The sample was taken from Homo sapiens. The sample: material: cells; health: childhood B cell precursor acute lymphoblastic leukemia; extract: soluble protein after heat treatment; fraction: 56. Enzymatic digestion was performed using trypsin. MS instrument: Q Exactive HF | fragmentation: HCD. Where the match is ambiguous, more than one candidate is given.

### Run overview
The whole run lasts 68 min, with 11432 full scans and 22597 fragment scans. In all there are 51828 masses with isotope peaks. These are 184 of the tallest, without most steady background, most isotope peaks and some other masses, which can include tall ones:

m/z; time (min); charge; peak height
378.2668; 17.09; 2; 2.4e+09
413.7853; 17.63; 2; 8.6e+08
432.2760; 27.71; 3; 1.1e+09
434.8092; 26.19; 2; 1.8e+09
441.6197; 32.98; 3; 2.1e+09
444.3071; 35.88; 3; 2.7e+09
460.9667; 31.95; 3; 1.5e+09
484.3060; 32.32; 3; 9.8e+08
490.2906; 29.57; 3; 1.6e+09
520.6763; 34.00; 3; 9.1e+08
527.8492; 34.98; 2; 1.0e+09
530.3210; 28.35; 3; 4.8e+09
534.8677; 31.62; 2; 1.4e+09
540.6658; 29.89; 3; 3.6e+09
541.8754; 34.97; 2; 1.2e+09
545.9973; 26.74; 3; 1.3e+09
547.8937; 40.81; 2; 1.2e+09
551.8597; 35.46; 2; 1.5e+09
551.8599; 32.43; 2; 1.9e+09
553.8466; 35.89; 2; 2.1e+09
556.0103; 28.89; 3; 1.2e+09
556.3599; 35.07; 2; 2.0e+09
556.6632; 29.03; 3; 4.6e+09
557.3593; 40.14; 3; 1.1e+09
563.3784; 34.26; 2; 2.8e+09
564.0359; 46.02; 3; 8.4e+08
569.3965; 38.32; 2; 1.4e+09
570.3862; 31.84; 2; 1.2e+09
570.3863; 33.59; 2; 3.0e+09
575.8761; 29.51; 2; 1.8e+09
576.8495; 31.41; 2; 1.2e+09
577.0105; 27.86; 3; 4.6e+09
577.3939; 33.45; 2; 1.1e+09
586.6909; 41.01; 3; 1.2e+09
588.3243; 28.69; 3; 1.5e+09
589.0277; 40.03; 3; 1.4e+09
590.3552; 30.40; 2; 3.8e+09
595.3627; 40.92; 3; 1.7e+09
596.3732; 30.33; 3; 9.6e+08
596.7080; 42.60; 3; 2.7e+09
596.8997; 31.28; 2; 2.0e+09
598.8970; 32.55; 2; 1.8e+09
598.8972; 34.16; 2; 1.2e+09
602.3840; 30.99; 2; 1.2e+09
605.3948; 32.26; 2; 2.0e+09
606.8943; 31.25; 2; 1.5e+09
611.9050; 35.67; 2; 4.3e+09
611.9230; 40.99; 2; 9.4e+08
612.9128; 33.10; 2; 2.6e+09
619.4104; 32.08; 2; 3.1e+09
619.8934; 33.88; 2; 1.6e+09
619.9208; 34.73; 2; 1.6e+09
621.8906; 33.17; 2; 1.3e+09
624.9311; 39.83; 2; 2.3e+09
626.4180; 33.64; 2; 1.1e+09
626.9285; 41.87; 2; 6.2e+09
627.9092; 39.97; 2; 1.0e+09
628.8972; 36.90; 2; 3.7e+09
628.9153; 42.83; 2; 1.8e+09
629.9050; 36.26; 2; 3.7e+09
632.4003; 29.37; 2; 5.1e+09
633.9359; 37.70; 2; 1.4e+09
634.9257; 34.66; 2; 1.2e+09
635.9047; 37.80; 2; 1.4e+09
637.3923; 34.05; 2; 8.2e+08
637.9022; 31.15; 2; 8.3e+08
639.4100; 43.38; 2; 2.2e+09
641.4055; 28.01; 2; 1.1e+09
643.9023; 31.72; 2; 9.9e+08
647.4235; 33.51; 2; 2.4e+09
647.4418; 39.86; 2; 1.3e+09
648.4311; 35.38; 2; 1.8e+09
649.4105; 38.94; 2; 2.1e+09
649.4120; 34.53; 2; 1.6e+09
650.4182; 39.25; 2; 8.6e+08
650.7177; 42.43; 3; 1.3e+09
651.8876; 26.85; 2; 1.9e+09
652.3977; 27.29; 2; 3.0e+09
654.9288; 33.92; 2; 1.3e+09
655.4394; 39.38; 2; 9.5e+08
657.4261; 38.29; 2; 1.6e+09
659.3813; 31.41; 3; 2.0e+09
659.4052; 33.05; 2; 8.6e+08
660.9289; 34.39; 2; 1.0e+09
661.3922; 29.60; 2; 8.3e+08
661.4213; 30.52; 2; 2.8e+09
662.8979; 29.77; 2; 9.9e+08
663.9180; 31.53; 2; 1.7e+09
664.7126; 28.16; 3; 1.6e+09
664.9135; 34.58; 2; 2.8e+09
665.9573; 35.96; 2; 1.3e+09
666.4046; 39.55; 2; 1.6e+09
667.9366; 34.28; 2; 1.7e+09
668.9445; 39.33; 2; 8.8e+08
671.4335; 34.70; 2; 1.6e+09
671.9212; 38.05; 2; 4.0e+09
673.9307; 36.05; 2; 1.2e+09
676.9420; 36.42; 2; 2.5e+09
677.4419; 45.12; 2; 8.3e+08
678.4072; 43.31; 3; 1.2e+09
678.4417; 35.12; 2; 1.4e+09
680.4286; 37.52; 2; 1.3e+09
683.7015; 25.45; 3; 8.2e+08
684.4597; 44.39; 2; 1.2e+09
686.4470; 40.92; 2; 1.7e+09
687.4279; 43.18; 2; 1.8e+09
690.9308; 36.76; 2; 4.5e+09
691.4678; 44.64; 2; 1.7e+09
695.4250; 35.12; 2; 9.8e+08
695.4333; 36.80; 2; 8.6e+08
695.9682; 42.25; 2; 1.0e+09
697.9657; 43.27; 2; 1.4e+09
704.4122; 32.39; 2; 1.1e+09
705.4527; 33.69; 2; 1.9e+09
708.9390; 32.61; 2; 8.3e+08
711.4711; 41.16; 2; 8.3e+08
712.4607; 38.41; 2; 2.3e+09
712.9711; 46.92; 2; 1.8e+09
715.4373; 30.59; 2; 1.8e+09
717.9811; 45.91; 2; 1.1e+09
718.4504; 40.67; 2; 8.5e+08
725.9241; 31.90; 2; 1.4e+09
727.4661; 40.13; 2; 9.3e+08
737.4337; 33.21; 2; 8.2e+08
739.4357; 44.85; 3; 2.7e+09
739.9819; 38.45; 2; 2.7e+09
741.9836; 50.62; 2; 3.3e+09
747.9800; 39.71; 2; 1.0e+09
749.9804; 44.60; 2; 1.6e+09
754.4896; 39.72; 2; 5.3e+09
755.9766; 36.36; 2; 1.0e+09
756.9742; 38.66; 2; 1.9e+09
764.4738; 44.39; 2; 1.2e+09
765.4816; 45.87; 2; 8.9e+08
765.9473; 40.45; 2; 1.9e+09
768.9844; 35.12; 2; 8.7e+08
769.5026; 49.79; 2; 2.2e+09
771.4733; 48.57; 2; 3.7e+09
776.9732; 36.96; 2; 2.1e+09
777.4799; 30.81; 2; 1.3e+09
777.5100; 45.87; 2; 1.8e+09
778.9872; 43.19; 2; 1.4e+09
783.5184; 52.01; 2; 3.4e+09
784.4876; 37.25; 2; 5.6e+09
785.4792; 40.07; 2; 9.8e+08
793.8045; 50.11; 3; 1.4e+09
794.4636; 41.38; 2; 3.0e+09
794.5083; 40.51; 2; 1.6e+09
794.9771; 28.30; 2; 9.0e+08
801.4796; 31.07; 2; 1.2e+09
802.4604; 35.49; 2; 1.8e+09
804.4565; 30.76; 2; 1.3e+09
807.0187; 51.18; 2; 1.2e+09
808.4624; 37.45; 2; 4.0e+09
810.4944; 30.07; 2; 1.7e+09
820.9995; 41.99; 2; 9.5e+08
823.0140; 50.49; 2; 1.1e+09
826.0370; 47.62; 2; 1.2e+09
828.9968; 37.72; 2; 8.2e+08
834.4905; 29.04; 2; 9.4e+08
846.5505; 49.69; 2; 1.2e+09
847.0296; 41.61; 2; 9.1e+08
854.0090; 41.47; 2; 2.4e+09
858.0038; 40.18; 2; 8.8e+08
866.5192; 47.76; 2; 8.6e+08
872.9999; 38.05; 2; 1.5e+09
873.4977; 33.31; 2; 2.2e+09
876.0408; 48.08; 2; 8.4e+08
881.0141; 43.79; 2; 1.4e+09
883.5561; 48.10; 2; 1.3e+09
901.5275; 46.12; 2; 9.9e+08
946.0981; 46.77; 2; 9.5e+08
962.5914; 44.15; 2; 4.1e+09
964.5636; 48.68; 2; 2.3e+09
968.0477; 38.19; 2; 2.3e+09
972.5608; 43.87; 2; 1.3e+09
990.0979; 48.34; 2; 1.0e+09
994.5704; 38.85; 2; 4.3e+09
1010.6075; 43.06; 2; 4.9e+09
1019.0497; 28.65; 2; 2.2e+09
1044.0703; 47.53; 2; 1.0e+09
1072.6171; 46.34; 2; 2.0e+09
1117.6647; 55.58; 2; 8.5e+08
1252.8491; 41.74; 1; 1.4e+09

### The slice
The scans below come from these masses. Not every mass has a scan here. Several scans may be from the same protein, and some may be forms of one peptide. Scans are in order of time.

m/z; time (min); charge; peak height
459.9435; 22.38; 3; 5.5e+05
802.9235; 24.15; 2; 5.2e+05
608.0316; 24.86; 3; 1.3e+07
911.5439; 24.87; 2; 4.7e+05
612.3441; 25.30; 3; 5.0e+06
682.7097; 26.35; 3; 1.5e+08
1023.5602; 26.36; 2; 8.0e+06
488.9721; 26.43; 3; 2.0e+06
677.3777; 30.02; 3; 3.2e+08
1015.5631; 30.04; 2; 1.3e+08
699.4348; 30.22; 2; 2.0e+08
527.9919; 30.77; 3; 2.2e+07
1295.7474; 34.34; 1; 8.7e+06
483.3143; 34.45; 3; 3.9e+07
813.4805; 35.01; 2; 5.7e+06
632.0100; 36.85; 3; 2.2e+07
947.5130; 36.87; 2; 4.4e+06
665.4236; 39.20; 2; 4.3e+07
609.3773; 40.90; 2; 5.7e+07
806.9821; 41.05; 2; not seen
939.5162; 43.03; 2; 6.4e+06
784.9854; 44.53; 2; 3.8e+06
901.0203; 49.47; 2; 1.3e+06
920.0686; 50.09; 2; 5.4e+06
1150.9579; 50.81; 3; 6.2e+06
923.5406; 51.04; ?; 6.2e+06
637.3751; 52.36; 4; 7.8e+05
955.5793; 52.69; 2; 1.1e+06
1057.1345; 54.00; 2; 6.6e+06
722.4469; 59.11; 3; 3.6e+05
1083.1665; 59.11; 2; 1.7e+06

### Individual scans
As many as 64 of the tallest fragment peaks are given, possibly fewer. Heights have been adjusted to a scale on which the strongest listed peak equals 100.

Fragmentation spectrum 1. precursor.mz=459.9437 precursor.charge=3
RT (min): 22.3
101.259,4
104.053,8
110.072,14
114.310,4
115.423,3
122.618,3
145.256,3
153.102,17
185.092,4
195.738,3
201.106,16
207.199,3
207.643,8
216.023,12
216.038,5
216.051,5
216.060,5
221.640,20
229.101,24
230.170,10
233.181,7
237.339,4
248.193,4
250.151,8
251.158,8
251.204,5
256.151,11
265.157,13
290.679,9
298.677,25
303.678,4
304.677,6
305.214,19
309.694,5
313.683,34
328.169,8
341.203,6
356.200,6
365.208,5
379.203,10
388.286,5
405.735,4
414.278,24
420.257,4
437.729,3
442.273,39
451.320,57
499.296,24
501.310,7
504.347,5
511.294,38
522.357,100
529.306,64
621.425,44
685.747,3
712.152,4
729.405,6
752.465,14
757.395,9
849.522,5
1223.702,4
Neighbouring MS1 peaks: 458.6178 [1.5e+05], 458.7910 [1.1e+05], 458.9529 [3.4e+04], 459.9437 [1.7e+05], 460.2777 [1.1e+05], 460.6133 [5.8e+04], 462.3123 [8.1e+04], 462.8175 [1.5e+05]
Interpretation: [+304.2071]-HSPMVAK[+304.2071] (0.99)
Protein: Ribonucleoside-diphosphate reductase large subunit (RRM1, P23921)
Assigned peaks:
104.053	immonium M
110.072	immonium H
185.092	SP internal
201.106	PM-CO internal
221.640	b1(2+)
229.101	PM internal
256.151	b2-H2O(2+)
265.157	b2(2+)
304.677	b3-H2O(2+)
305.214	tag ion
313.683	b3(2+)
328.169	PMV internal
379.203	b4(2+)
414.278	a1
442.273	b1
451.320	y1
501.310	a2
504.347	y2-H2O
511.294	b2-H2O
522.357	y2
529.306	b2
621.425	y3
729.405	a4
752.465	y4
757.395	b4
849.522	y5

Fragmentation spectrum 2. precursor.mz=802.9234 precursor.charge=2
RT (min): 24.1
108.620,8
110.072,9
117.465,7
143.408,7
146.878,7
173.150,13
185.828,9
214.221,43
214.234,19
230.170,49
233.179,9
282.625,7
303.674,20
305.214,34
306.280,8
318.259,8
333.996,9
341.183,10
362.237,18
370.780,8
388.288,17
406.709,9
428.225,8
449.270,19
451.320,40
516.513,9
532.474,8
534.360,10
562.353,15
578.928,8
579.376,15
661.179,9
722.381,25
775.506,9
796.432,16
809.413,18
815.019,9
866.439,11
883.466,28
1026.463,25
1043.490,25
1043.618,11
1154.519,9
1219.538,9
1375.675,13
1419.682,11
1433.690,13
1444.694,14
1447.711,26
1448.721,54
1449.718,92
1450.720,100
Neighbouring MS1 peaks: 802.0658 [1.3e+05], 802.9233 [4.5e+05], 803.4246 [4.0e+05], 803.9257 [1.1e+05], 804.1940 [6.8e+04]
Interpretation: [+304.2071]-GSLC[+57.0215]SGC[+57.0215]QK[+304.2071] (0.99)
Protein: Paxillin (PXN, P49023)
Assigned peaks:
305.214	tag ion
362.237	b1
449.270	b2
451.320	y1
534.360	a3
562.353	b3
579.376	y2
722.381	b4
796.432	y4
809.413	b5
866.439	b6
883.466	y5
1026.463	b7
1043.490	y6
1154.519	b8

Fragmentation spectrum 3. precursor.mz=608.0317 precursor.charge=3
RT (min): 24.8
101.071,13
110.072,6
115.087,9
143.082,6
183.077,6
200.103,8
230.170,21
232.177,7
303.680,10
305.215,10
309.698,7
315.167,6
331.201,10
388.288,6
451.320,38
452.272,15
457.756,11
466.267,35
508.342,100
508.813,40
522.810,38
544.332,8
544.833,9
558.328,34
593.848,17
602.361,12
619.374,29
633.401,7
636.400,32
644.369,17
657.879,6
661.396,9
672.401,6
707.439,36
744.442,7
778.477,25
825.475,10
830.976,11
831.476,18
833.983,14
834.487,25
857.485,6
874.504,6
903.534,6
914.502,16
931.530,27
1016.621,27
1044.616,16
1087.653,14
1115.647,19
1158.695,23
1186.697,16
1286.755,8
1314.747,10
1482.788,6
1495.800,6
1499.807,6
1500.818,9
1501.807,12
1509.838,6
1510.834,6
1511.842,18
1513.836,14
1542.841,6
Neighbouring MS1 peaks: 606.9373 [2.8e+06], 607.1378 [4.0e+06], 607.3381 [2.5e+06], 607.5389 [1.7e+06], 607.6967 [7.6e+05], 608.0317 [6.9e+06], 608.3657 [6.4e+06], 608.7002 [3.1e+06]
Interpretation: [+304.2071]-RAEVNGLAAQGK[+304.2071] (0.99)
Protein: Fructose-bisphosphate aldolase C (ALDOC, P09972)
Assigned peaks:
101.071	immonium Q
115.087	AA-CO internal
143.082	AA internal
200.103	AQ internal
305.215	tag ion
331.201	b3(2+)
451.320	y1
457.756	b6-NH3(2+)
466.267	b6(2+)
508.342	y2
522.810	b7(2+)
558.328	b8(2+)
593.848	b9(2+)
602.361	p-NH3(3+)
619.374	y3-NH3
633.401	a3
636.400	y3
644.369	b3-NH3
657.879	b10(2+)
661.396	b3
707.439	y4
778.477	y5
857.485	b5-NH3
874.504	b5
903.534	a6
914.502	b6-NH3
931.530	b6
1016.621	a7
1044.616	b7
1087.653	a8
1115.647	b8
1158.695	a9
1186.697	b9
1286.755	a10
1314.747	b10

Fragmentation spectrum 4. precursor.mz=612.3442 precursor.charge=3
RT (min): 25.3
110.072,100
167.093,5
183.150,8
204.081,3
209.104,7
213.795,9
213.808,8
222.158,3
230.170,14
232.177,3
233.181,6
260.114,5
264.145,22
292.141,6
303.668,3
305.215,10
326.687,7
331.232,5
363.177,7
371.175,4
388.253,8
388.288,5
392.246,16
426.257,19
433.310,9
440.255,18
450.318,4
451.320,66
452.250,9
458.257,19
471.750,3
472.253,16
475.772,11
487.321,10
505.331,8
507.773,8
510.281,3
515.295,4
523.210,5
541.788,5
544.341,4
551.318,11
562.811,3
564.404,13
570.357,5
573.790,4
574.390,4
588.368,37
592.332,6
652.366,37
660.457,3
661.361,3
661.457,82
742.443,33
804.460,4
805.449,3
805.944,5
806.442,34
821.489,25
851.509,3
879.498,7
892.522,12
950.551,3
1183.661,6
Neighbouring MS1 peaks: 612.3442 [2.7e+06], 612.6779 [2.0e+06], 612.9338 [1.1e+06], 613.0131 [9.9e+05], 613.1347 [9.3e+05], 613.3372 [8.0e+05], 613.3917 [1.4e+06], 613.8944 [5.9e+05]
Interpretation: [+304.2071]-M[+15.9949]VTPGHAC[+57.0215]PIK[+304.2071] (0.99)
Protein: Fructose-bisphosphate aldolase C (ALDOC, P09972)
Assigned peaks:
110.072	immonium H
209.104	HA internal
292.141	PGH internal
305.215	tag ion
331.232	y3(2+)
363.177	PGHA internal
371.175	C[+57.0215]PI internal
433.310	y1-H2O
451.320	y1
452.250	b1
472.253	b6(2+)
487.321	b2-CH4SO
507.773	b7(2+)
515.295	y6(2+)
523.210	PGHAC[+57.0215] internal
551.318	b2
564.404	y2
588.368	b3-CH4SO
592.332	y8(2+)
652.366	b3
661.457	y3
742.443	b5-CH4SO
804.460	y4-NH3
806.442	b5
821.489	y4
879.498	b6-CH4SO
892.522	y5
1183.661	y8

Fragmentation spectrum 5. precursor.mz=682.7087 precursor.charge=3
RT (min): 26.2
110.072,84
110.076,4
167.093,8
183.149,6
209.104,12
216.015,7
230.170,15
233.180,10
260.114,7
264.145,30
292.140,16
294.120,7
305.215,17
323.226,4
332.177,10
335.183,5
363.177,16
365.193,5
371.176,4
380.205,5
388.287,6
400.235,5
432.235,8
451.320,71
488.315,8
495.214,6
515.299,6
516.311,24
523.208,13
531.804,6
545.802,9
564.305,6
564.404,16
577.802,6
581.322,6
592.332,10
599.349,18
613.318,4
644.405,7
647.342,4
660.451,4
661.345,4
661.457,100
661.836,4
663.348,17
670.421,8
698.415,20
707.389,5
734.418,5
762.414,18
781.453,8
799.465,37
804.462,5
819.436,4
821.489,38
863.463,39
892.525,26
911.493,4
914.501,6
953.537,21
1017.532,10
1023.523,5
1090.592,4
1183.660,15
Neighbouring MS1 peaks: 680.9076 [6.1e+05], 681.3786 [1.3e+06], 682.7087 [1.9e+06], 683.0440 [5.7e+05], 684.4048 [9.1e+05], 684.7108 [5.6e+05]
Compared with scan 4, this peptide measures about 211.09 Da heavier. Recurring here: scan 4's y1, y2, y3, y4, y5, y6(2+), y8 and y8(2+). Moved by the same mass, divided by the ion's charge: that scan's b1 to 663.348 (b3 here), b2 to 762.414 (b4 here), b3 to 863.463 (b5 here), b5 to 1017.532 (b7 here), b6(2+) to 577.802 (b8(2+) here).
Interpretation: [+304.2071]-PNM[+15.9949]VTPGHAC[+57.0215]PIK[+304.2071] (0.99)
Protein: Fructose-bisphosphate aldolase C (ALDOC, P09972)
Assigned peaks:
110.072	immonium H
209.104	HA internal
292.140	PGH internal
305.215	tag ion
363.177	PGHA internal
371.176	C[+57.0215]PI internal
451.320	y1
488.315	a2
515.299	y6(2+)
516.311	b2
523.208	PGHAC[+57.0215] internal
564.404	y2
577.802	b8(2+)
592.332	y8(2+)
599.349	b3-CH4SO
613.318	b9(2+)
661.457	y3
663.348	b3
698.415	b4-CH4SO
734.418	a4
762.414	b4
799.465	b5-CH4SO
804.462	y4-NH3
821.489	y4
863.463	b5
892.525	y5
953.537	b7-CH4SO
1017.532	b7
1090.592	b8-CH4SO
1183.660	y8

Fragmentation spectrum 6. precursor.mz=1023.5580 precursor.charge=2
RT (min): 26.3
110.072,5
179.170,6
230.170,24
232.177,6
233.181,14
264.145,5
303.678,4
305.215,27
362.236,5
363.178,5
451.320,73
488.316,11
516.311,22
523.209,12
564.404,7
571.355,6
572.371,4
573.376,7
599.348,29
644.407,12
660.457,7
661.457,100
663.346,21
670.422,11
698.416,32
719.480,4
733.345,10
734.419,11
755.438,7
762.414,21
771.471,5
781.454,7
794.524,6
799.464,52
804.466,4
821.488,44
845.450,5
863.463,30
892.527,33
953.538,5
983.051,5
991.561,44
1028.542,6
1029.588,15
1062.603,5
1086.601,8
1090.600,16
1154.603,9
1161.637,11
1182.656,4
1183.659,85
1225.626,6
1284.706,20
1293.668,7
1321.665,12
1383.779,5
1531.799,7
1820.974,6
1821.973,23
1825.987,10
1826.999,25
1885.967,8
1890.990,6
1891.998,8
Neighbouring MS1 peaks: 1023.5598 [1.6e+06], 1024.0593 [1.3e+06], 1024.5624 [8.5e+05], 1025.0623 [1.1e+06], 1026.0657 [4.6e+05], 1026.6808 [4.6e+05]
Same neutral mass as scan 5, at another charge and at about the same time. Recurring here: that scan's b4, b5, y1, y2, y3, y4, y5 and y8.
Interpretation: [+304.2071]-PNM[+15.9949]VTPGHAC[+57.0215]PIK[+304.2071] (0.99)
Protein: Fructose-bisphosphate aldolase C (ALDOC, P09972)
Assigned peaks:
110.072	immonium H
305.215	tag ion
363.178	PGHA internal
451.320	y1
488.316	a2
516.311	b2
523.209	PGHAC[+57.0215] internal
564.404	y2
599.348	b3-CH4SO
661.457	y3
663.346	b3
698.416	b4-CH4SO
733.345	b11-NH3(2+)
734.419	a4
762.414	b4
799.464	b5-CH4SO
804.466	y4-NH3
821.488	y4
845.450	b5-H2O
863.463	b5
892.527	y5
953.538	b7-CH4SO
991.561	p-CH4SO(2+)
1029.588	y6
1086.601	y7
1090.600	b8-CH4SO
1154.603	b8
1161.637	b9-CH4SO
1183.659	y8
1225.626	b9
1284.706	y9
1321.665	b10-CH4SO
1383.779	y10
1531.799	b12-CH4SO

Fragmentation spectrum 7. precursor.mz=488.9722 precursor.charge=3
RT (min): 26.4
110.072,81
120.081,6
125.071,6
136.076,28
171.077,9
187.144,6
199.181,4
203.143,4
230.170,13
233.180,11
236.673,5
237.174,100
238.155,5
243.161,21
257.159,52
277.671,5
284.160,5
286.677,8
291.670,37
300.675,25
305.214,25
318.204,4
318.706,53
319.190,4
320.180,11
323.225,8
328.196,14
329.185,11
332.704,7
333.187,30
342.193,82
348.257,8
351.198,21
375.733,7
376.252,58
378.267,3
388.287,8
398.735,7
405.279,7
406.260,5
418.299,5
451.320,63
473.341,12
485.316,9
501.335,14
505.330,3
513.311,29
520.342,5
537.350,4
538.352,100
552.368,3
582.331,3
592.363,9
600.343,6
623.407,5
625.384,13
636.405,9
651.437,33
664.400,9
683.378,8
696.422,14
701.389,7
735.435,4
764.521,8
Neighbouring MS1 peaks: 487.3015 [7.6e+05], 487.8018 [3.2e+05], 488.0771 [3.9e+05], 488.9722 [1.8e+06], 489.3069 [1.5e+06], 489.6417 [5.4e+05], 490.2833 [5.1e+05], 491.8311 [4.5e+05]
Interpretation: [+304.2071]-AHSTLLSK[+304.2071] (0.99)
Protein: Protein NipSnap homolog 1 (NIPSNAP1, Q9BPW8)
Assigned peaks:
110.072	immonium H
257.159	b2(2+)
291.670	b3-H2O(2+)
300.675	b3(2+)
305.214	tag ion
318.204	y6(3+)
342.193	b4-H2O(2+)
348.257	a1
351.198	b4(2+)
376.252	b1
398.735	b5-H2O(2+)
451.320	y1
485.316	a2
513.311	b2
520.342	y2-H2O
538.352	y2
582.331	b3-H2O
600.343	b3
651.437	y3
683.378	b4-H2O
701.389	b4
764.521	y4

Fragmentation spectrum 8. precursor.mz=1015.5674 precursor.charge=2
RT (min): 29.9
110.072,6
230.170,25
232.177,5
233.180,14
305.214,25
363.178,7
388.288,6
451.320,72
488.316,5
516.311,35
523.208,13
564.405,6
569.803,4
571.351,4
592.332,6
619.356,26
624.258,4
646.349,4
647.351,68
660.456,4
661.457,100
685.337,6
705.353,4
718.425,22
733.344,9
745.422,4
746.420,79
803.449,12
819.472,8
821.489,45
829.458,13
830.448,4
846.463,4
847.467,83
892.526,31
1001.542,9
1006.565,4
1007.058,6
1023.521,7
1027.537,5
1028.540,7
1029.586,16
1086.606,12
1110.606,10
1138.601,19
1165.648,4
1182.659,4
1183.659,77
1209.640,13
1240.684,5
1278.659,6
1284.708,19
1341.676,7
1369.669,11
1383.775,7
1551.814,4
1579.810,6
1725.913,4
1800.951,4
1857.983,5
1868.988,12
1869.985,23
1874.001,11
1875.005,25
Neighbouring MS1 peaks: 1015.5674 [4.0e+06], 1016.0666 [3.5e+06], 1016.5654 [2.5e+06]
Against scan 6, the neutral mass is about 15.98 Da lighter. The peaks in common include that scan's y3, y4, y5, y6, y7, y8, y9 and y10. Shifted by that mass: scan 6's b3 to 647.351, b4 to 746.420, b5 to 847.467, b8 to 1138.601, b9 to 1209.640.
Interpretation: [+304.2071]-PNMVTPGHAC[+57.0215]PIK[+304.2071] (0.99)
Protein: Fructose-bisphosphate aldolase C (ALDOC, P09972)
Assigned peaks:
110.072	immonium H
305.214	tag ion
363.178	PGHA internal
451.320	y1
488.316	a2
516.311	b2
523.208	PGHAC[+57.0215] internal
564.405	y2
569.803	b8(2+)
592.332	y8(2+)
619.356	a3
647.351	b3
661.457	y3
685.337	b10(2+)
718.425	a4
746.420	b4
819.472	a5
821.489	y4
829.458	b5-H2O
830.448	b5-NH3
847.467	b5
892.526	y5
1001.542	b7
1006.565	p-H2O(2+)
1007.058	p-NH3(2+)
1029.586	y6
1086.606	y7
1110.606	a8
1138.601	b8
1183.659	y8
1209.640	b9
1284.708	y9
1341.676	a10
1369.669	b10
1383.775	y10
1551.814	a12
1579.810	b12

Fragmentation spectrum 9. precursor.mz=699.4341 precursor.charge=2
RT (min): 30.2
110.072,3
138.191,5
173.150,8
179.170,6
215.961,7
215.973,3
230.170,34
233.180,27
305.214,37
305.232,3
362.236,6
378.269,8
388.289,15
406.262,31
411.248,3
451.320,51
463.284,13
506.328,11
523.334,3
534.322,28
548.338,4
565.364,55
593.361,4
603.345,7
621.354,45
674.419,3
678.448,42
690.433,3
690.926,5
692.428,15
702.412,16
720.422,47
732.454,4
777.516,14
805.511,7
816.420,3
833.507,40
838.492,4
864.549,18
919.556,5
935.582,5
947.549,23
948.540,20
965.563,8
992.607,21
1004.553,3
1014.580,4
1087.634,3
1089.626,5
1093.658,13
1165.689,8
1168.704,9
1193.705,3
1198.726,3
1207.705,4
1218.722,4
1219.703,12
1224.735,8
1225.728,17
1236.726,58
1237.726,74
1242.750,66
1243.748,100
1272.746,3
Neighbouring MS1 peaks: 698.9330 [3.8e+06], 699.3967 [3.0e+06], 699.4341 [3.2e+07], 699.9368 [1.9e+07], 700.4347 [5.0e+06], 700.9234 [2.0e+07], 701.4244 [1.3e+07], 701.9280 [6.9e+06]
Interpretation: [+304.2071]-TGASVLNK[+304.2071] (0.99)
Protein: ATP-dependent RNA helicase DDX1 (DDX1, Q92499)
Assigned peaks:
305.214	tag ion
378.269	a1
406.262	b1
451.320	y1
463.284	b2
506.328	a3
534.322	b3
548.338	y2-NH3
565.364	y2
593.361	a4
603.345	b4-H2O
621.354	b4
678.448	y3
690.433	p-H2O(2+)
690.926	p-NH3(2+)
692.428	a5
702.412	b5-H2O
720.422	b5
777.516	y4
805.511	a6
833.507	b6
864.549	y5
919.556	a7
935.582	y6
947.549	b7
992.607	y7

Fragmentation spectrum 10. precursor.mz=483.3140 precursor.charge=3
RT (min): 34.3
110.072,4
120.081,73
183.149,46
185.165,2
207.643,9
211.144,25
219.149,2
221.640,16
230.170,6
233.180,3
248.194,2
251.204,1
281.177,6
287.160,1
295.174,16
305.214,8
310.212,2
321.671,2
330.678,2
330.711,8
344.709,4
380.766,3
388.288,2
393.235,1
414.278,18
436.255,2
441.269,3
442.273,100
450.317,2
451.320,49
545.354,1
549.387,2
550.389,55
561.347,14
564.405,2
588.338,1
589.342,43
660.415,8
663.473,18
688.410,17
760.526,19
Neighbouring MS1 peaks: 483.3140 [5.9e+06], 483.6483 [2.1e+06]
Interpretation: [+304.2071]-HFVPLVK[+304.2071] (0.99)
Protein: Serine/threonine-protein phosphatase 2A 65 kDa regulatory subunit A alpha isoform (PPP2R1A, P30153)
Assigned peaks:
110.072	immonium H
120.081	immonium F
183.149	PL-CO internal
211.144	PL internal
221.640	b1(2+)
295.174	b2(2+)
305.214	tag ion
310.212	VPL internal
344.709	b3(2+)
380.766	y4(2+)
393.235	b4(2+)
414.278	a1
442.273	b1
451.320	y1
550.389	y2
561.347	a2
589.342	b2
660.415	a3
663.473	y3
688.410	b3
760.526	y4

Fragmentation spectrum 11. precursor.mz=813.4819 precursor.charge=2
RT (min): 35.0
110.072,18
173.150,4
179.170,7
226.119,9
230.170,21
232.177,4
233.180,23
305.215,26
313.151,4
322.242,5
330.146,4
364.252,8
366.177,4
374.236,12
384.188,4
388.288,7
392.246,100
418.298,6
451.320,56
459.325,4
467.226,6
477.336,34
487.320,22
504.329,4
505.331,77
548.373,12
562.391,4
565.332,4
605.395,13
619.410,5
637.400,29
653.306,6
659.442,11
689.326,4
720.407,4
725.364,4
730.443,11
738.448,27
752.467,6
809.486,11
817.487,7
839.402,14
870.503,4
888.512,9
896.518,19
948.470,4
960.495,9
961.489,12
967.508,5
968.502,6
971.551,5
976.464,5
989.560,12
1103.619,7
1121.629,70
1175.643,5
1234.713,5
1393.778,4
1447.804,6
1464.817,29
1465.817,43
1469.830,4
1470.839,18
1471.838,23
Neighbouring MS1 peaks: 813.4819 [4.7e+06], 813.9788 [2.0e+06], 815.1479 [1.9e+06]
Interpretation: [+304.2071]-SIPQSATWK[+304.2071] (0.99)
Protein: Transcriptional repressor p66-alpha (GATAD2A, Q86YP4)
Assigned peaks:
226.119	PQ internal
305.215	tag ion
313.151	PQS internal
364.252	a1
384.188	PQSA internal
392.246	b1
451.320	y1
477.336	a2
487.320	b2-H2O
505.331	b2
637.400	y2
730.443	b4
738.448	y3
809.486	y4
870.503	b6-H2O
888.512	b6
896.518	y5
971.551	b7-H2O
989.560	b7
1103.619	y7-H2O
1121.629	y7
1175.643	b8
1234.713	y8

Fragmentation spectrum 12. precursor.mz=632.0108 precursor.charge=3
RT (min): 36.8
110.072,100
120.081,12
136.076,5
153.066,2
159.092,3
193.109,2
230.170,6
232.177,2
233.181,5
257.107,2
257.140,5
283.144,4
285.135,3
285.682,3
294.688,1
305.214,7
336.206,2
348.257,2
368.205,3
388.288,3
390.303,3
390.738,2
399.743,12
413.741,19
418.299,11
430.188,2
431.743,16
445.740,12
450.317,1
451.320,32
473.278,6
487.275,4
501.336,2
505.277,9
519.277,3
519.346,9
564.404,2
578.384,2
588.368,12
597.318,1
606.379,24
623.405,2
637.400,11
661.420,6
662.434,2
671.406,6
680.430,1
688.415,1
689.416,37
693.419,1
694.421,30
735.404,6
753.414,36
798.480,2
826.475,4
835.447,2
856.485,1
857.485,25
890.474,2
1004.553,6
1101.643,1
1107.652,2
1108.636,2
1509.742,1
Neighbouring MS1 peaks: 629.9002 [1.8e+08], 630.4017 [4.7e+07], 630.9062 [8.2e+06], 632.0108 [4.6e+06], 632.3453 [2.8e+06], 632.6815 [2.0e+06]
Interpretation: [+304.2071]-LTSM[+15.9949]HFYGWK[+304.2071] (0.99)
Protein: Ribonucleoside-diphosphate reductase large subunit (RRM1, P23921)
Assigned peaks:
110.072	immonium H
120.081	immonium F
136.076	immonium Y
159.092	immonium W
257.140	HF-CO internal
285.135	HF internal
305.214	tag ion
390.303	a1
418.299	b1
445.740	b5(2+)
451.320	y1
501.336	b2-H2O
519.277	b6(2+)
519.346	b2
578.384	a3
588.368	b3-H2O
606.379	b3
637.400	y2
689.416	b4-CH4SO
694.421	y3
735.404	b4-H2O
753.414	b4
826.475	b5-CH4SO
857.485	y4
890.474	b5
1004.553	y5

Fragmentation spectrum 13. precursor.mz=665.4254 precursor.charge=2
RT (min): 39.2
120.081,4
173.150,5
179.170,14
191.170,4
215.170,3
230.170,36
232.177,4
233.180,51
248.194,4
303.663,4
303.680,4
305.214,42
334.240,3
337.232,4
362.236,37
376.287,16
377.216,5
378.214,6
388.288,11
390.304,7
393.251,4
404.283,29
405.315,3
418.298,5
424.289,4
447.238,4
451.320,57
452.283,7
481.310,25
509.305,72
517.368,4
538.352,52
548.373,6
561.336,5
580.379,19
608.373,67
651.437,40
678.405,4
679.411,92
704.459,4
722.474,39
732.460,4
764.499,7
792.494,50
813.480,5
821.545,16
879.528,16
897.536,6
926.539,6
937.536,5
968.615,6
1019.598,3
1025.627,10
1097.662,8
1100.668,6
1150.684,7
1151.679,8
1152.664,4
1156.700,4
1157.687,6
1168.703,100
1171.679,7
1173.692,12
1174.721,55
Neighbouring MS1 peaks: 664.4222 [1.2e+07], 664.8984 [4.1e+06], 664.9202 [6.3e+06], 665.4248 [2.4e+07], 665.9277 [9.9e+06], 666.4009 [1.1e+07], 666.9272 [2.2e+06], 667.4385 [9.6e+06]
Interpretation: [+304.2071]-GFVALSK[+304.2071] (0.99)
Protein: ATP-dependent RNA helicase DDX1 (DDX1, Q92499)
Assigned peaks:
120.081	immonium F
305.214	tag ion
334.240	a1
362.236	b1
451.320	y1
481.310	a2
509.305	b2
538.352	y2
580.379	a3
608.373	b3
651.437	y3
679.411	b4
704.459	y4-H2O
722.474	y4
764.499	a5
792.494	b5
821.545	y5
879.528	b6
968.615	y6

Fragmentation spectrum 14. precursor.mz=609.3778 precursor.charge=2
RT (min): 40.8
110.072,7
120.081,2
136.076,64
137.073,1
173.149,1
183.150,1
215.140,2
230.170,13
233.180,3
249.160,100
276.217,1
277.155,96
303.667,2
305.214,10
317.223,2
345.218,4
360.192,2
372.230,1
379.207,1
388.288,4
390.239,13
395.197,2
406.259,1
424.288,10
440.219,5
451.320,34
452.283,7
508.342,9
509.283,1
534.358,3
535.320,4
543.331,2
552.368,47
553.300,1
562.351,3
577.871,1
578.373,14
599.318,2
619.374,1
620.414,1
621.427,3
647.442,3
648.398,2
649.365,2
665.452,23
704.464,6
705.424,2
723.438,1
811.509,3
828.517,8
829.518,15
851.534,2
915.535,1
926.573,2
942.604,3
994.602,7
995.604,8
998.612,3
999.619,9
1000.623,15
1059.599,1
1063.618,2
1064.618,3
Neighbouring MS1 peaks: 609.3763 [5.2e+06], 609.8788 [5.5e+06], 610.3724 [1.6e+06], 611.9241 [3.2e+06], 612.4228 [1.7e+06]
Interpretation: IYLYLTK[+304.2071] (0.95)
Protein: Glycine--tRNA ligase (GARS1, P41250)
Assigned peaks:
136.076	immonium Y
215.140	LT internal
249.160	a2
277.155	b2
305.214	tag ion
372.230	b3-H2O
390.239	b3
440.219	YLY internal
451.320	y1
534.358	y2-H2O
552.368	y2
553.300	b4
647.442	y3-H2O
665.452	y3
828.517	y4

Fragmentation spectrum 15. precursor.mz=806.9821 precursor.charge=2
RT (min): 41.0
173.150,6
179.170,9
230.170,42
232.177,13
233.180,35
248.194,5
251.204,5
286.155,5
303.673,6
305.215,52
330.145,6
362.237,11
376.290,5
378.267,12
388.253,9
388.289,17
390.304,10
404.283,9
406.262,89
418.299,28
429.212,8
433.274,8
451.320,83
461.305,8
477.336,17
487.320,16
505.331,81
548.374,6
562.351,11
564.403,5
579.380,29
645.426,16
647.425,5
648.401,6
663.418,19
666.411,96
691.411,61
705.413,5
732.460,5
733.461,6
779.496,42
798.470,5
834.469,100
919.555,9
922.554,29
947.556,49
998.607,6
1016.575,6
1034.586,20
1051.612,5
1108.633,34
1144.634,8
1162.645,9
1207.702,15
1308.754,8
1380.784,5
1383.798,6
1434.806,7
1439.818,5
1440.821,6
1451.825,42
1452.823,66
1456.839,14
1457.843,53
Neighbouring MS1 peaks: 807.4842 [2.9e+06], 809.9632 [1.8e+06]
Interpretation: [+304.2071]-TVWE[+14.0157]ISQK[+304.2071] (0.90)
Protein: Ribonucleoside-diphosphate reductase large subunit (RRM1, P23921)
Assigned peaks:
286.155	VW internal
305.215	tag ion
330.145	WE[+14.0157] internal
378.267	a1
406.262	b1
429.212	VWE[+14.0157] internal
451.320	y1
477.336	a2
487.320	b2-H2O
505.331	b2
562.351	y2-NH3
579.380	y2
648.401	y3-H2O
663.418	a3
666.411	y3
691.411	b3
779.496	y4
798.470	p-NH3(2+)
834.469	b4
919.555	a5
922.554	y5
947.556	b5
1016.575	b6-H2O
1034.586	b6
1108.633	y6
1144.634	b7-H2O
1162.645	b7
1207.702	y7

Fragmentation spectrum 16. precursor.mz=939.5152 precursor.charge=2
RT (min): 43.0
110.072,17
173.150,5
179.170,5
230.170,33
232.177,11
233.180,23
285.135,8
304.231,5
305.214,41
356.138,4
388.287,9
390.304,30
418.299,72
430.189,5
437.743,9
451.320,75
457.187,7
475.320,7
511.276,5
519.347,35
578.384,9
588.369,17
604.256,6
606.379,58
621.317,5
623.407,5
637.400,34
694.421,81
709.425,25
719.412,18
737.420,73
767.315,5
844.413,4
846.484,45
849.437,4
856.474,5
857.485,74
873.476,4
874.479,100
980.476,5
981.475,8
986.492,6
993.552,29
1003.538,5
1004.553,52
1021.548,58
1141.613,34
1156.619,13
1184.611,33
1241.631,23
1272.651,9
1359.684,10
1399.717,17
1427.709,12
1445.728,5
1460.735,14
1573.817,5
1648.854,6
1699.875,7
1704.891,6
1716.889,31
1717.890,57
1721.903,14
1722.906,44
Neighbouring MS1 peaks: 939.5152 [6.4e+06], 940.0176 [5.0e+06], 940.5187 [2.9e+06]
Compared with scan 12, this peptide measures about 15.99 Da lighter. Shared peaks include scan 12's b1, b2, b3, y1, y2, y3, y4 and y5. Moved by the same mass, divided by the ion's charge: that scan's b4 to 737.420, b5 to 874.479, b5(2+) to 437.743, b6(2+) to 511.276.
Interpretation: [+304.2071]-LTSMHFYGWK[+304.2071] (0.99)
Protein: Ribonucleoside-diphosphate reductase large subunit (RRM1, P23921)
Assigned peaks:
110.072	immonium H
285.135	HF internal
305.214	tag ion
356.138	SMH internal
390.304	a1
418.299	b1
437.743	b5(2+)
451.320	y1
457.187	TSMH internal
511.276	b6(2+)
519.347	b2
578.384	a3
588.369	b3-H2O
606.379	b3
621.317	b8(2+)
637.400	y2
694.421	y3
709.425	a4
719.412	b4-H2O
737.420	b4
846.484	a5
856.474	b5-H2O
857.485	y4
874.479	b5
993.552	a6
1003.538	b6-H2O
1004.553	y5
1021.548	b6
1141.613	y6
1156.619	a7
1184.611	b7
1241.631	b8
1272.651	y7
1359.684	y8
1399.717	a9
1427.709	b9
1460.735	y9

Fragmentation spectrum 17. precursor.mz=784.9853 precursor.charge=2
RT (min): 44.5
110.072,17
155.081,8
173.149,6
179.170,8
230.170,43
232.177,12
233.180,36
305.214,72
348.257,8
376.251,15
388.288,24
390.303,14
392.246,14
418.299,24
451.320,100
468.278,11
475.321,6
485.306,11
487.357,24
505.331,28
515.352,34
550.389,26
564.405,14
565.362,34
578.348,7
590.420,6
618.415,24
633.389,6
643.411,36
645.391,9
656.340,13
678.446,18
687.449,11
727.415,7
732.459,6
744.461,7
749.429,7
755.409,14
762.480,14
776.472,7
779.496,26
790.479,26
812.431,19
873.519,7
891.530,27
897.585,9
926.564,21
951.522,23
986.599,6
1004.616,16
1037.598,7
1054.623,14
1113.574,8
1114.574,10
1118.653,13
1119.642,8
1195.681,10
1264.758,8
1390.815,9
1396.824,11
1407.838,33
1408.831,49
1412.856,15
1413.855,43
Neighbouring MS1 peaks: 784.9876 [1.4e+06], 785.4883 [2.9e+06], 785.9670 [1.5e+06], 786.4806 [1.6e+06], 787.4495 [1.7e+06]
Interpretation: [+304.2071]-PIQFTLNK[+304.2071] (0.99)
Protein: Ribonucleoside-diphosphate reductase large subunit (RRM1, P23921)
Assigned peaks:
305.214	tag ion
451.320	y1
487.357	a2
515.352	b2
565.362	y2
643.411	b3
678.446	y3
762.480	a4
776.472	p-NH3(2+)
779.496	y4
790.479	b4
873.519	b5-H2O
891.530	b5
926.564	y5
986.599	b6-H2O
1004.616	b6
1037.598	y6-NH3
1054.623	y6
1118.653	b7

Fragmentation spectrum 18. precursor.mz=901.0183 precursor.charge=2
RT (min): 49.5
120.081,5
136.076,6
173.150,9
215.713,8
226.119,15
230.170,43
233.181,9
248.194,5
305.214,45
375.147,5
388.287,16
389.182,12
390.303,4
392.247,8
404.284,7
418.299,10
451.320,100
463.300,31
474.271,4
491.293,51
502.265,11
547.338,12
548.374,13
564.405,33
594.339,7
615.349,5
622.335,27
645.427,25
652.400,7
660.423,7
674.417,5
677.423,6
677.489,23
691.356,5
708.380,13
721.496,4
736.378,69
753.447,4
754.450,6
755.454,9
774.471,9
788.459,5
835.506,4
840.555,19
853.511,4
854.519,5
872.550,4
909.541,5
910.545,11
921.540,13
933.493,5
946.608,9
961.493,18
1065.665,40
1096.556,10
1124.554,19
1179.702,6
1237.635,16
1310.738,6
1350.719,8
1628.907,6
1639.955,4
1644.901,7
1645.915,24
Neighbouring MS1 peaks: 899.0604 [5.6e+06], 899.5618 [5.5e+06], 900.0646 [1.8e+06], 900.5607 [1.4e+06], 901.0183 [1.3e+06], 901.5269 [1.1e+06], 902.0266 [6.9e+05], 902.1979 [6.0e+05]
Interpretation: [+304.2071]-WMNPQYLIK[+304.2071] (0.99)
Protein: Calpain-2 catalytic subunit (CAPN2, P17655)
Assigned peaks:
136.076	immonium Y
226.119	PQ internal
305.214	tag ion
389.182	PQY internal
451.320	y1
463.300	a1
491.293	b1
502.265	PQYL internal
564.405	y2
594.339	a2
615.349	PQYLI internal
622.335	b2
677.489	y3
708.380	a3
736.378	b3
840.555	y4
933.493	a5
961.493	b5
1065.665	y6
1096.556	a6
1124.554	b6
1179.702	y7
1237.635	b7
1310.738	y8
1350.719	b8

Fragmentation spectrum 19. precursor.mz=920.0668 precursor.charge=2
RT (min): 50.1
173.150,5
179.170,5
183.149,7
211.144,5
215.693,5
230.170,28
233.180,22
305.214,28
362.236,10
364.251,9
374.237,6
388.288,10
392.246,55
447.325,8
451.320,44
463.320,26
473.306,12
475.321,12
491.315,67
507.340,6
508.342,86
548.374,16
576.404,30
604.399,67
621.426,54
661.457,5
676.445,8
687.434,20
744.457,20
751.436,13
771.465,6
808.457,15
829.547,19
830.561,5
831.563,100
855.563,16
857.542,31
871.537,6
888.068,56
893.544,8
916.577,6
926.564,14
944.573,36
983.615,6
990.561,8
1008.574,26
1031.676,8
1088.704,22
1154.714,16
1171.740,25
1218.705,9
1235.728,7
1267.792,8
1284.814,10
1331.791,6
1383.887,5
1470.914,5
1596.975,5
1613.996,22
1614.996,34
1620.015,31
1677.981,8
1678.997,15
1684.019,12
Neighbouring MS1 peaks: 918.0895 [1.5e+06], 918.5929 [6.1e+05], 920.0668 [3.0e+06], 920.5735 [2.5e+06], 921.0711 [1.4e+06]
Interpretation: [+304.2071]-SVIM[+15.9949]GLSPILGK[+304.2071] (0.99)
Protein: Serine/threonine-protein phosphatase 2A 65 kDa regulatory subunit A alpha isoform (PPP2R1A, P30153)
Assigned peaks:
183.149	PI-CO internal
211.144	PI internal
305.214	tag ion
364.251	a1
392.246	b1
451.320	y1
463.320	a2
473.306	b2-H2O
491.315	b2
507.340	y7-H2O(2+)
508.342	y2
576.404	a3
604.399	b3
621.426	y3
687.434	b4-CH4SO
744.457	b5-CH4SO
751.436	b4
808.457	b5
831.563	y5
857.542	b6-CH4SO
888.068	p-CH4SO(2+)
944.573	b7-CH4SO
990.561	b7-H2O
1008.574	b7
1031.676	y7
1088.704	y8
1154.714	b9-CH4SO
1171.740	y9-CH4SO
1218.705	b9
1235.728	y9
1267.792	b10-CH4SO
1284.814	y10-CH4SO
1331.791	b10
1383.887	y11-CH4SO

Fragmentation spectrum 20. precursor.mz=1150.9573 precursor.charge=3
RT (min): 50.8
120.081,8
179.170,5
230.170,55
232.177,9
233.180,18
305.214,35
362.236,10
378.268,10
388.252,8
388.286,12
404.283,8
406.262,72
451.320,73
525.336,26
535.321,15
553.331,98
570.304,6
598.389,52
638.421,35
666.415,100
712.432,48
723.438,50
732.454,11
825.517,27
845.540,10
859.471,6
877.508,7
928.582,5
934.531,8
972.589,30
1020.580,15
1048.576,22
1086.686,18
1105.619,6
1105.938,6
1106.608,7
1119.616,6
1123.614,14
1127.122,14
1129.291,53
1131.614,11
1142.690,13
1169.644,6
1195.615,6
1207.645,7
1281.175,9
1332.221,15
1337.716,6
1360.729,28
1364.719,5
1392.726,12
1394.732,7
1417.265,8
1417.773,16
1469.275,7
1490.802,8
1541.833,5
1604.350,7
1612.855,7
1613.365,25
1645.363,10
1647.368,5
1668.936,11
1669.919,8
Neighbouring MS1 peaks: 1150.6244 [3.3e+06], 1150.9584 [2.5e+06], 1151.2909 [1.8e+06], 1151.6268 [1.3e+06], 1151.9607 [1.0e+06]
Interpretation: [+304.2071]-TFIGPGGNM[+15.9949]PGYLRPETAQGIFLNFK[+304.2071] selected as M+1 (0.98)
Protein: Glycine--tRNA ligase (GARS1, P41250)
Assigned peaks:
120.081	immonium F
305.214	tag ion
378.268	a1
406.262	b1
451.320	y1
525.336	a2
535.321	b2-H2O
553.331	b2
598.389	y2
638.421	a3
666.415	b3
712.432	y3
723.438	b4
825.517	y4
877.508	b6
934.531	b7
972.589	y5
1020.580	a8
1048.576	b8
1119.616	y17-NH3(2+)
1129.291	p-CH4SO(3+)
1131.614	b9-CH4SO
1142.690	y7
1195.615	b9
1360.729	y23-CH4SO(2+)
1392.726	y23(2+)
1668.936	y12

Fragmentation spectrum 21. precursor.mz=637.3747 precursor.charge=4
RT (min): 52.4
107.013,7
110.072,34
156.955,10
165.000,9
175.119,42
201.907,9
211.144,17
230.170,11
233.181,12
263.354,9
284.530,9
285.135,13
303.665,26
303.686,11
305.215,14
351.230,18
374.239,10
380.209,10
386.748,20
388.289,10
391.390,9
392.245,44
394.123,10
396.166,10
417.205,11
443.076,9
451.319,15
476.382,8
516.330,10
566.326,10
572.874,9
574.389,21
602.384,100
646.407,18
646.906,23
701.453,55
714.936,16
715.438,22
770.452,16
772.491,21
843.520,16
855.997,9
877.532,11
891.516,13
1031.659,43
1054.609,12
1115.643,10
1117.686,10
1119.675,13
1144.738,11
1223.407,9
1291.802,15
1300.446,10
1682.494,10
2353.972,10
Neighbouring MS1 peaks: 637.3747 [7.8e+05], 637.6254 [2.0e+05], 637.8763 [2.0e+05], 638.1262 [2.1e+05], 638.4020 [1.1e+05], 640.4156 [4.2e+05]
Interpretation: [+304.2071]-SPLVAAM[+15.9949]QHFLPVLK[+304.2071]DR (0.99)
Protein: Importin-7 (IPO7, O95373)
Assigned peaks:
110.072	immonium H
175.119	y1
211.144	PL internal
285.135	HF internal
305.215	tag ion
392.245	b1
516.330	y6(2+)
572.874	y7(2+)
574.389	a3
602.384	b3
646.407	y8(2+)
646.906	y8(2+) M+1
701.453	b4
714.936	y9(2+)
715.438	y9(2+) M+1
770.452	y10-NH3(2+)
772.491	b5
843.520	b6
1031.659	y6
1144.738	y7
1291.802	y8

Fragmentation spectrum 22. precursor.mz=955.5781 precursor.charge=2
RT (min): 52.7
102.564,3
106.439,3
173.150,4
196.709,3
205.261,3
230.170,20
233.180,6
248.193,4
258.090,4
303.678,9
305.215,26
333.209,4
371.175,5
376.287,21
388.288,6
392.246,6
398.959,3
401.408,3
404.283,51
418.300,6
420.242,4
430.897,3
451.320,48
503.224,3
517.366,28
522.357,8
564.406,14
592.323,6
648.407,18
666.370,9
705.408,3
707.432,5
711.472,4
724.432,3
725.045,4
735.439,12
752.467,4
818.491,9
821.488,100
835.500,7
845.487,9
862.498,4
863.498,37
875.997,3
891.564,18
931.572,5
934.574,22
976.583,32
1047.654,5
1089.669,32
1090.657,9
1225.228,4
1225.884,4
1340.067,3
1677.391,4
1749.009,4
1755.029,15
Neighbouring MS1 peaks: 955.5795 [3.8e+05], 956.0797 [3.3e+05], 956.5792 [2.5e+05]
Interpretation: [+304.2071]-VIMSQILPC[+57.0215]IK[+304.2071] (0.99)
Protein: Serine/threonine-protein phosphatase 2A 65 kDa regulatory subunit A alpha isoform (PPP2R1A, P30153)
Assigned peaks:
258.090	PC[+57.0215] internal
305.215	tag ion
371.175	LPC[+57.0215] internal
376.287	a1
404.283	b1
451.320	y1
517.366	b2
564.406	y2
648.407	b3
724.432	y3
735.439	b4
821.488	y4
835.500	a5
845.487	b5-H2O
863.498	b5
934.574	y5
976.583	b6
1047.654	y6
1089.669	b7

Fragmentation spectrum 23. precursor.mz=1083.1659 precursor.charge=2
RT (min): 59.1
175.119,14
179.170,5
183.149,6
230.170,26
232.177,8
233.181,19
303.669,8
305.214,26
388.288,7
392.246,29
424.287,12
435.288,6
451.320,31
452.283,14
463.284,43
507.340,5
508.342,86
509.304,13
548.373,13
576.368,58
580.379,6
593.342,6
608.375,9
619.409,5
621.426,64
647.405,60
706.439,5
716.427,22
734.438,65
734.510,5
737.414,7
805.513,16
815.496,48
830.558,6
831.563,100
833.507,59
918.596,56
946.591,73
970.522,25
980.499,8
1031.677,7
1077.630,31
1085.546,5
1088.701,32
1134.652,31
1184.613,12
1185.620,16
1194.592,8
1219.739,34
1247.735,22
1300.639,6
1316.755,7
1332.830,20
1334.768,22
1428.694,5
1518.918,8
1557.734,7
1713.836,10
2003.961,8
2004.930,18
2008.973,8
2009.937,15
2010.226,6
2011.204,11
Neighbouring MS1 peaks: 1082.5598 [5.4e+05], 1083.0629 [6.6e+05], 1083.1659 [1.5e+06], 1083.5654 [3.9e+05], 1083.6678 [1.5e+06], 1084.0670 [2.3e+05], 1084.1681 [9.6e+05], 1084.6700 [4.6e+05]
Against scan 19, this peptide measures about 326.20 Da heavier. The peaks in common include scan 19's b1, y1, y2, y3, y5, y7 and y8. Shifted by that mass: that scan's b4 to 1077.630 (b8 here), b5 to 1134.652 (b9 here), b7 to 1334.768 (b11 here).
Interpretation: [+304.2071]-SALASVIMGLSPILGK[+304.2071] (0.99)
Protein: Serine/threonine-protein phosphatase 2A 65 kDa regulatory subunit A alpha isoform (PPP2R1A, P30153)
Assigned peaks:
305.214	tag ion
392.246	b1
435.288	a2
451.320	y1
463.284	b2
508.342	y2
548.373	a3
576.368	b3
619.409	a4
621.426	y3
647.405	b4
706.439	a5
716.427	b5-H2O
734.438	b5
734.510	y4
805.513	a6
815.496	b6-H2O
831.563	y5
833.507	b6
918.596	y6
946.591	b7
1031.677	y7
1077.630	b8
1088.701	y8
1134.652	b9
1219.739	y9
1247.735	b10
1316.755	b11-H2O
1332.830	y10
1334.768	b11
1518.918	y12
Probable second peptide in the scan: [+304.2071]-FGVEQDVDMVFASFIR (2+), giving y1 175.119, b2 509.304, y5 593.342, b3 608.375, b4 737.414, y8 970.522, b6 980.499, y9 1085.546, y10 1184.613, b8 1194.592

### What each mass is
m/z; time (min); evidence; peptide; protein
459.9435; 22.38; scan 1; [+304.2071]-HSPMVAK[+304.2071]; RRM1
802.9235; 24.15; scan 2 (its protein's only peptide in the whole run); [+304.2071]-GSLC[+57.0215]SGC[+57.0215]QK[+304.2071]; PXN (rests on one peptide)
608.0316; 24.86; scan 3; [+304.2071]-RAEVNGLAAQGK[+304.2071]; ALDOC
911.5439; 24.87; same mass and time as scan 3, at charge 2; [+304.2071]-RAEVNGLAAQGK[+304.2071]; ALDOC
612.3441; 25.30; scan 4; [+304.2071]-M[+15.9949]VTPGHAC[+57.0215]PIK[+304.2071]; ALDOC
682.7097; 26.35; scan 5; [+304.2071]-PNM[+15.9949]VTPGHAC[+57.0215]PIK[+304.2071]; ALDOC
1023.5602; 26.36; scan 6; [+304.2071]-PNM[+15.9949]VTPGHAC[+57.0215]PIK[+304.2071]; ALDOC
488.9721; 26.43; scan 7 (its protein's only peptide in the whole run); [+304.2071]-AHSTLLSK[+304.2071]; NIPSNAP1 (rests on one peptide)
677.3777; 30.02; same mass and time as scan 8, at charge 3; [+304.2071]-PNMVTPGHAC[+57.0215]PIK[+304.2071]; ALDOC
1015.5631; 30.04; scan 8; [+304.2071]-PNMVTPGHAC[+57.0215]PIK[+304.2071]; ALDOC
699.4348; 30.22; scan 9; [+304.2071]-TGASVLNK[+304.2071]; DDX1
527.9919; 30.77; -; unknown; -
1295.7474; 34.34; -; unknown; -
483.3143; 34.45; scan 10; [+304.2071]-HFVPLVK[+304.2071]; PPP2R1A
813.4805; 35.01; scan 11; [+304.2071]-SIPQSATWK[+304.2071]; GATAD2A
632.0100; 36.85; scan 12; [+304.2071]-LTSM[+15.9949]HFYGWK[+304.2071]; RRM1
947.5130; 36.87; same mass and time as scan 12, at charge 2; [+304.2071]-LTSM[+15.9949]HFYGWK[+304.2071]; RRM1
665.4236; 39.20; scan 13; [+304.2071]-GFVALSK[+304.2071]; DDX1
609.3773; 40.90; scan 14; IYLYLTK[+304.2071]; GARS1
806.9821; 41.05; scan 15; [+304.2071]-TVWE[+14.0157]ISQK[+304.2071]; RRM1
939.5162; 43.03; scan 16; [+304.2071]-LTSMHFYGWK[+304.2071]; RRM1
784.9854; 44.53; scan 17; [+304.2071]-PIQFTLNK[+304.2071]; RRM1
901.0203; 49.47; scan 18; [+304.2071]-WMNPQYLIK[+304.2071]; CAPN2
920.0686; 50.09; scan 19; [+304.2071]-SVIM[+15.9949]GLSPILGK[+304.2071]; PPP2R1A
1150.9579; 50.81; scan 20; [+304.2071]-TFIGPGGNM[+15.9949]PGYLRPETAQGIFLNFK[+304.2071] selected as M+1; GARS1
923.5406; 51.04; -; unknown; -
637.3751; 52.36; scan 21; [+304.2071]-SPLVAAM[+15.9949]QHFLPVLK[+304.2071]DR; IPO7
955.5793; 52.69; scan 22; [+304.2071]-VIMSQILPC[+57.0215]IK[+304.2071]; PPP2R1A
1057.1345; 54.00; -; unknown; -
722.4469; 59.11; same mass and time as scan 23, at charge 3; [+304.2071]-SALASVIMGLSPILGK[+304.2071]; PPP2R1A
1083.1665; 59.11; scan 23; [+304.2071]-SALASVIMGLSPILGK[+304.2071]; PPP2R1A

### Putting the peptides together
- Scans 1, 12, 15, 16 and 17: 4 peptides of Ribonucleoside-diphosphate reductase large subunit (RRM1, P23921). These scans cover residues 112-118, 682-689, 720-729 and 747-754 of its 792 residues.
- Scans 3, 4, 5, 6 and 8: 3 peptides of Fructose-bisphosphate aldolase C (ALDOC, P09972). These scans cover residues 231-243 and 331-342 of its 364 residues.
- Scans 9 and 13: 2 peptides of ATP-dependent RNA helicase DDX1 (DDX1, Q92499). These scans cover residues 83-90 and 254-260 of its 740 residues.
- Scans 10, 19, 22 and 23: 4 peptides of Serine/threonine-protein phosphatase 2A 65 kDa regulatory subunit A alpha isoform (PPP2R1A, P30153). These scans cover residues 127-133, 321-331 and 343-358 of its 589 residues.
- Scans 14 and 20: 2 peptides of Glycine--tRNA ligase (GARS1, P41250). These scans cover residues 284-309 and 413-419 of its 739 residues.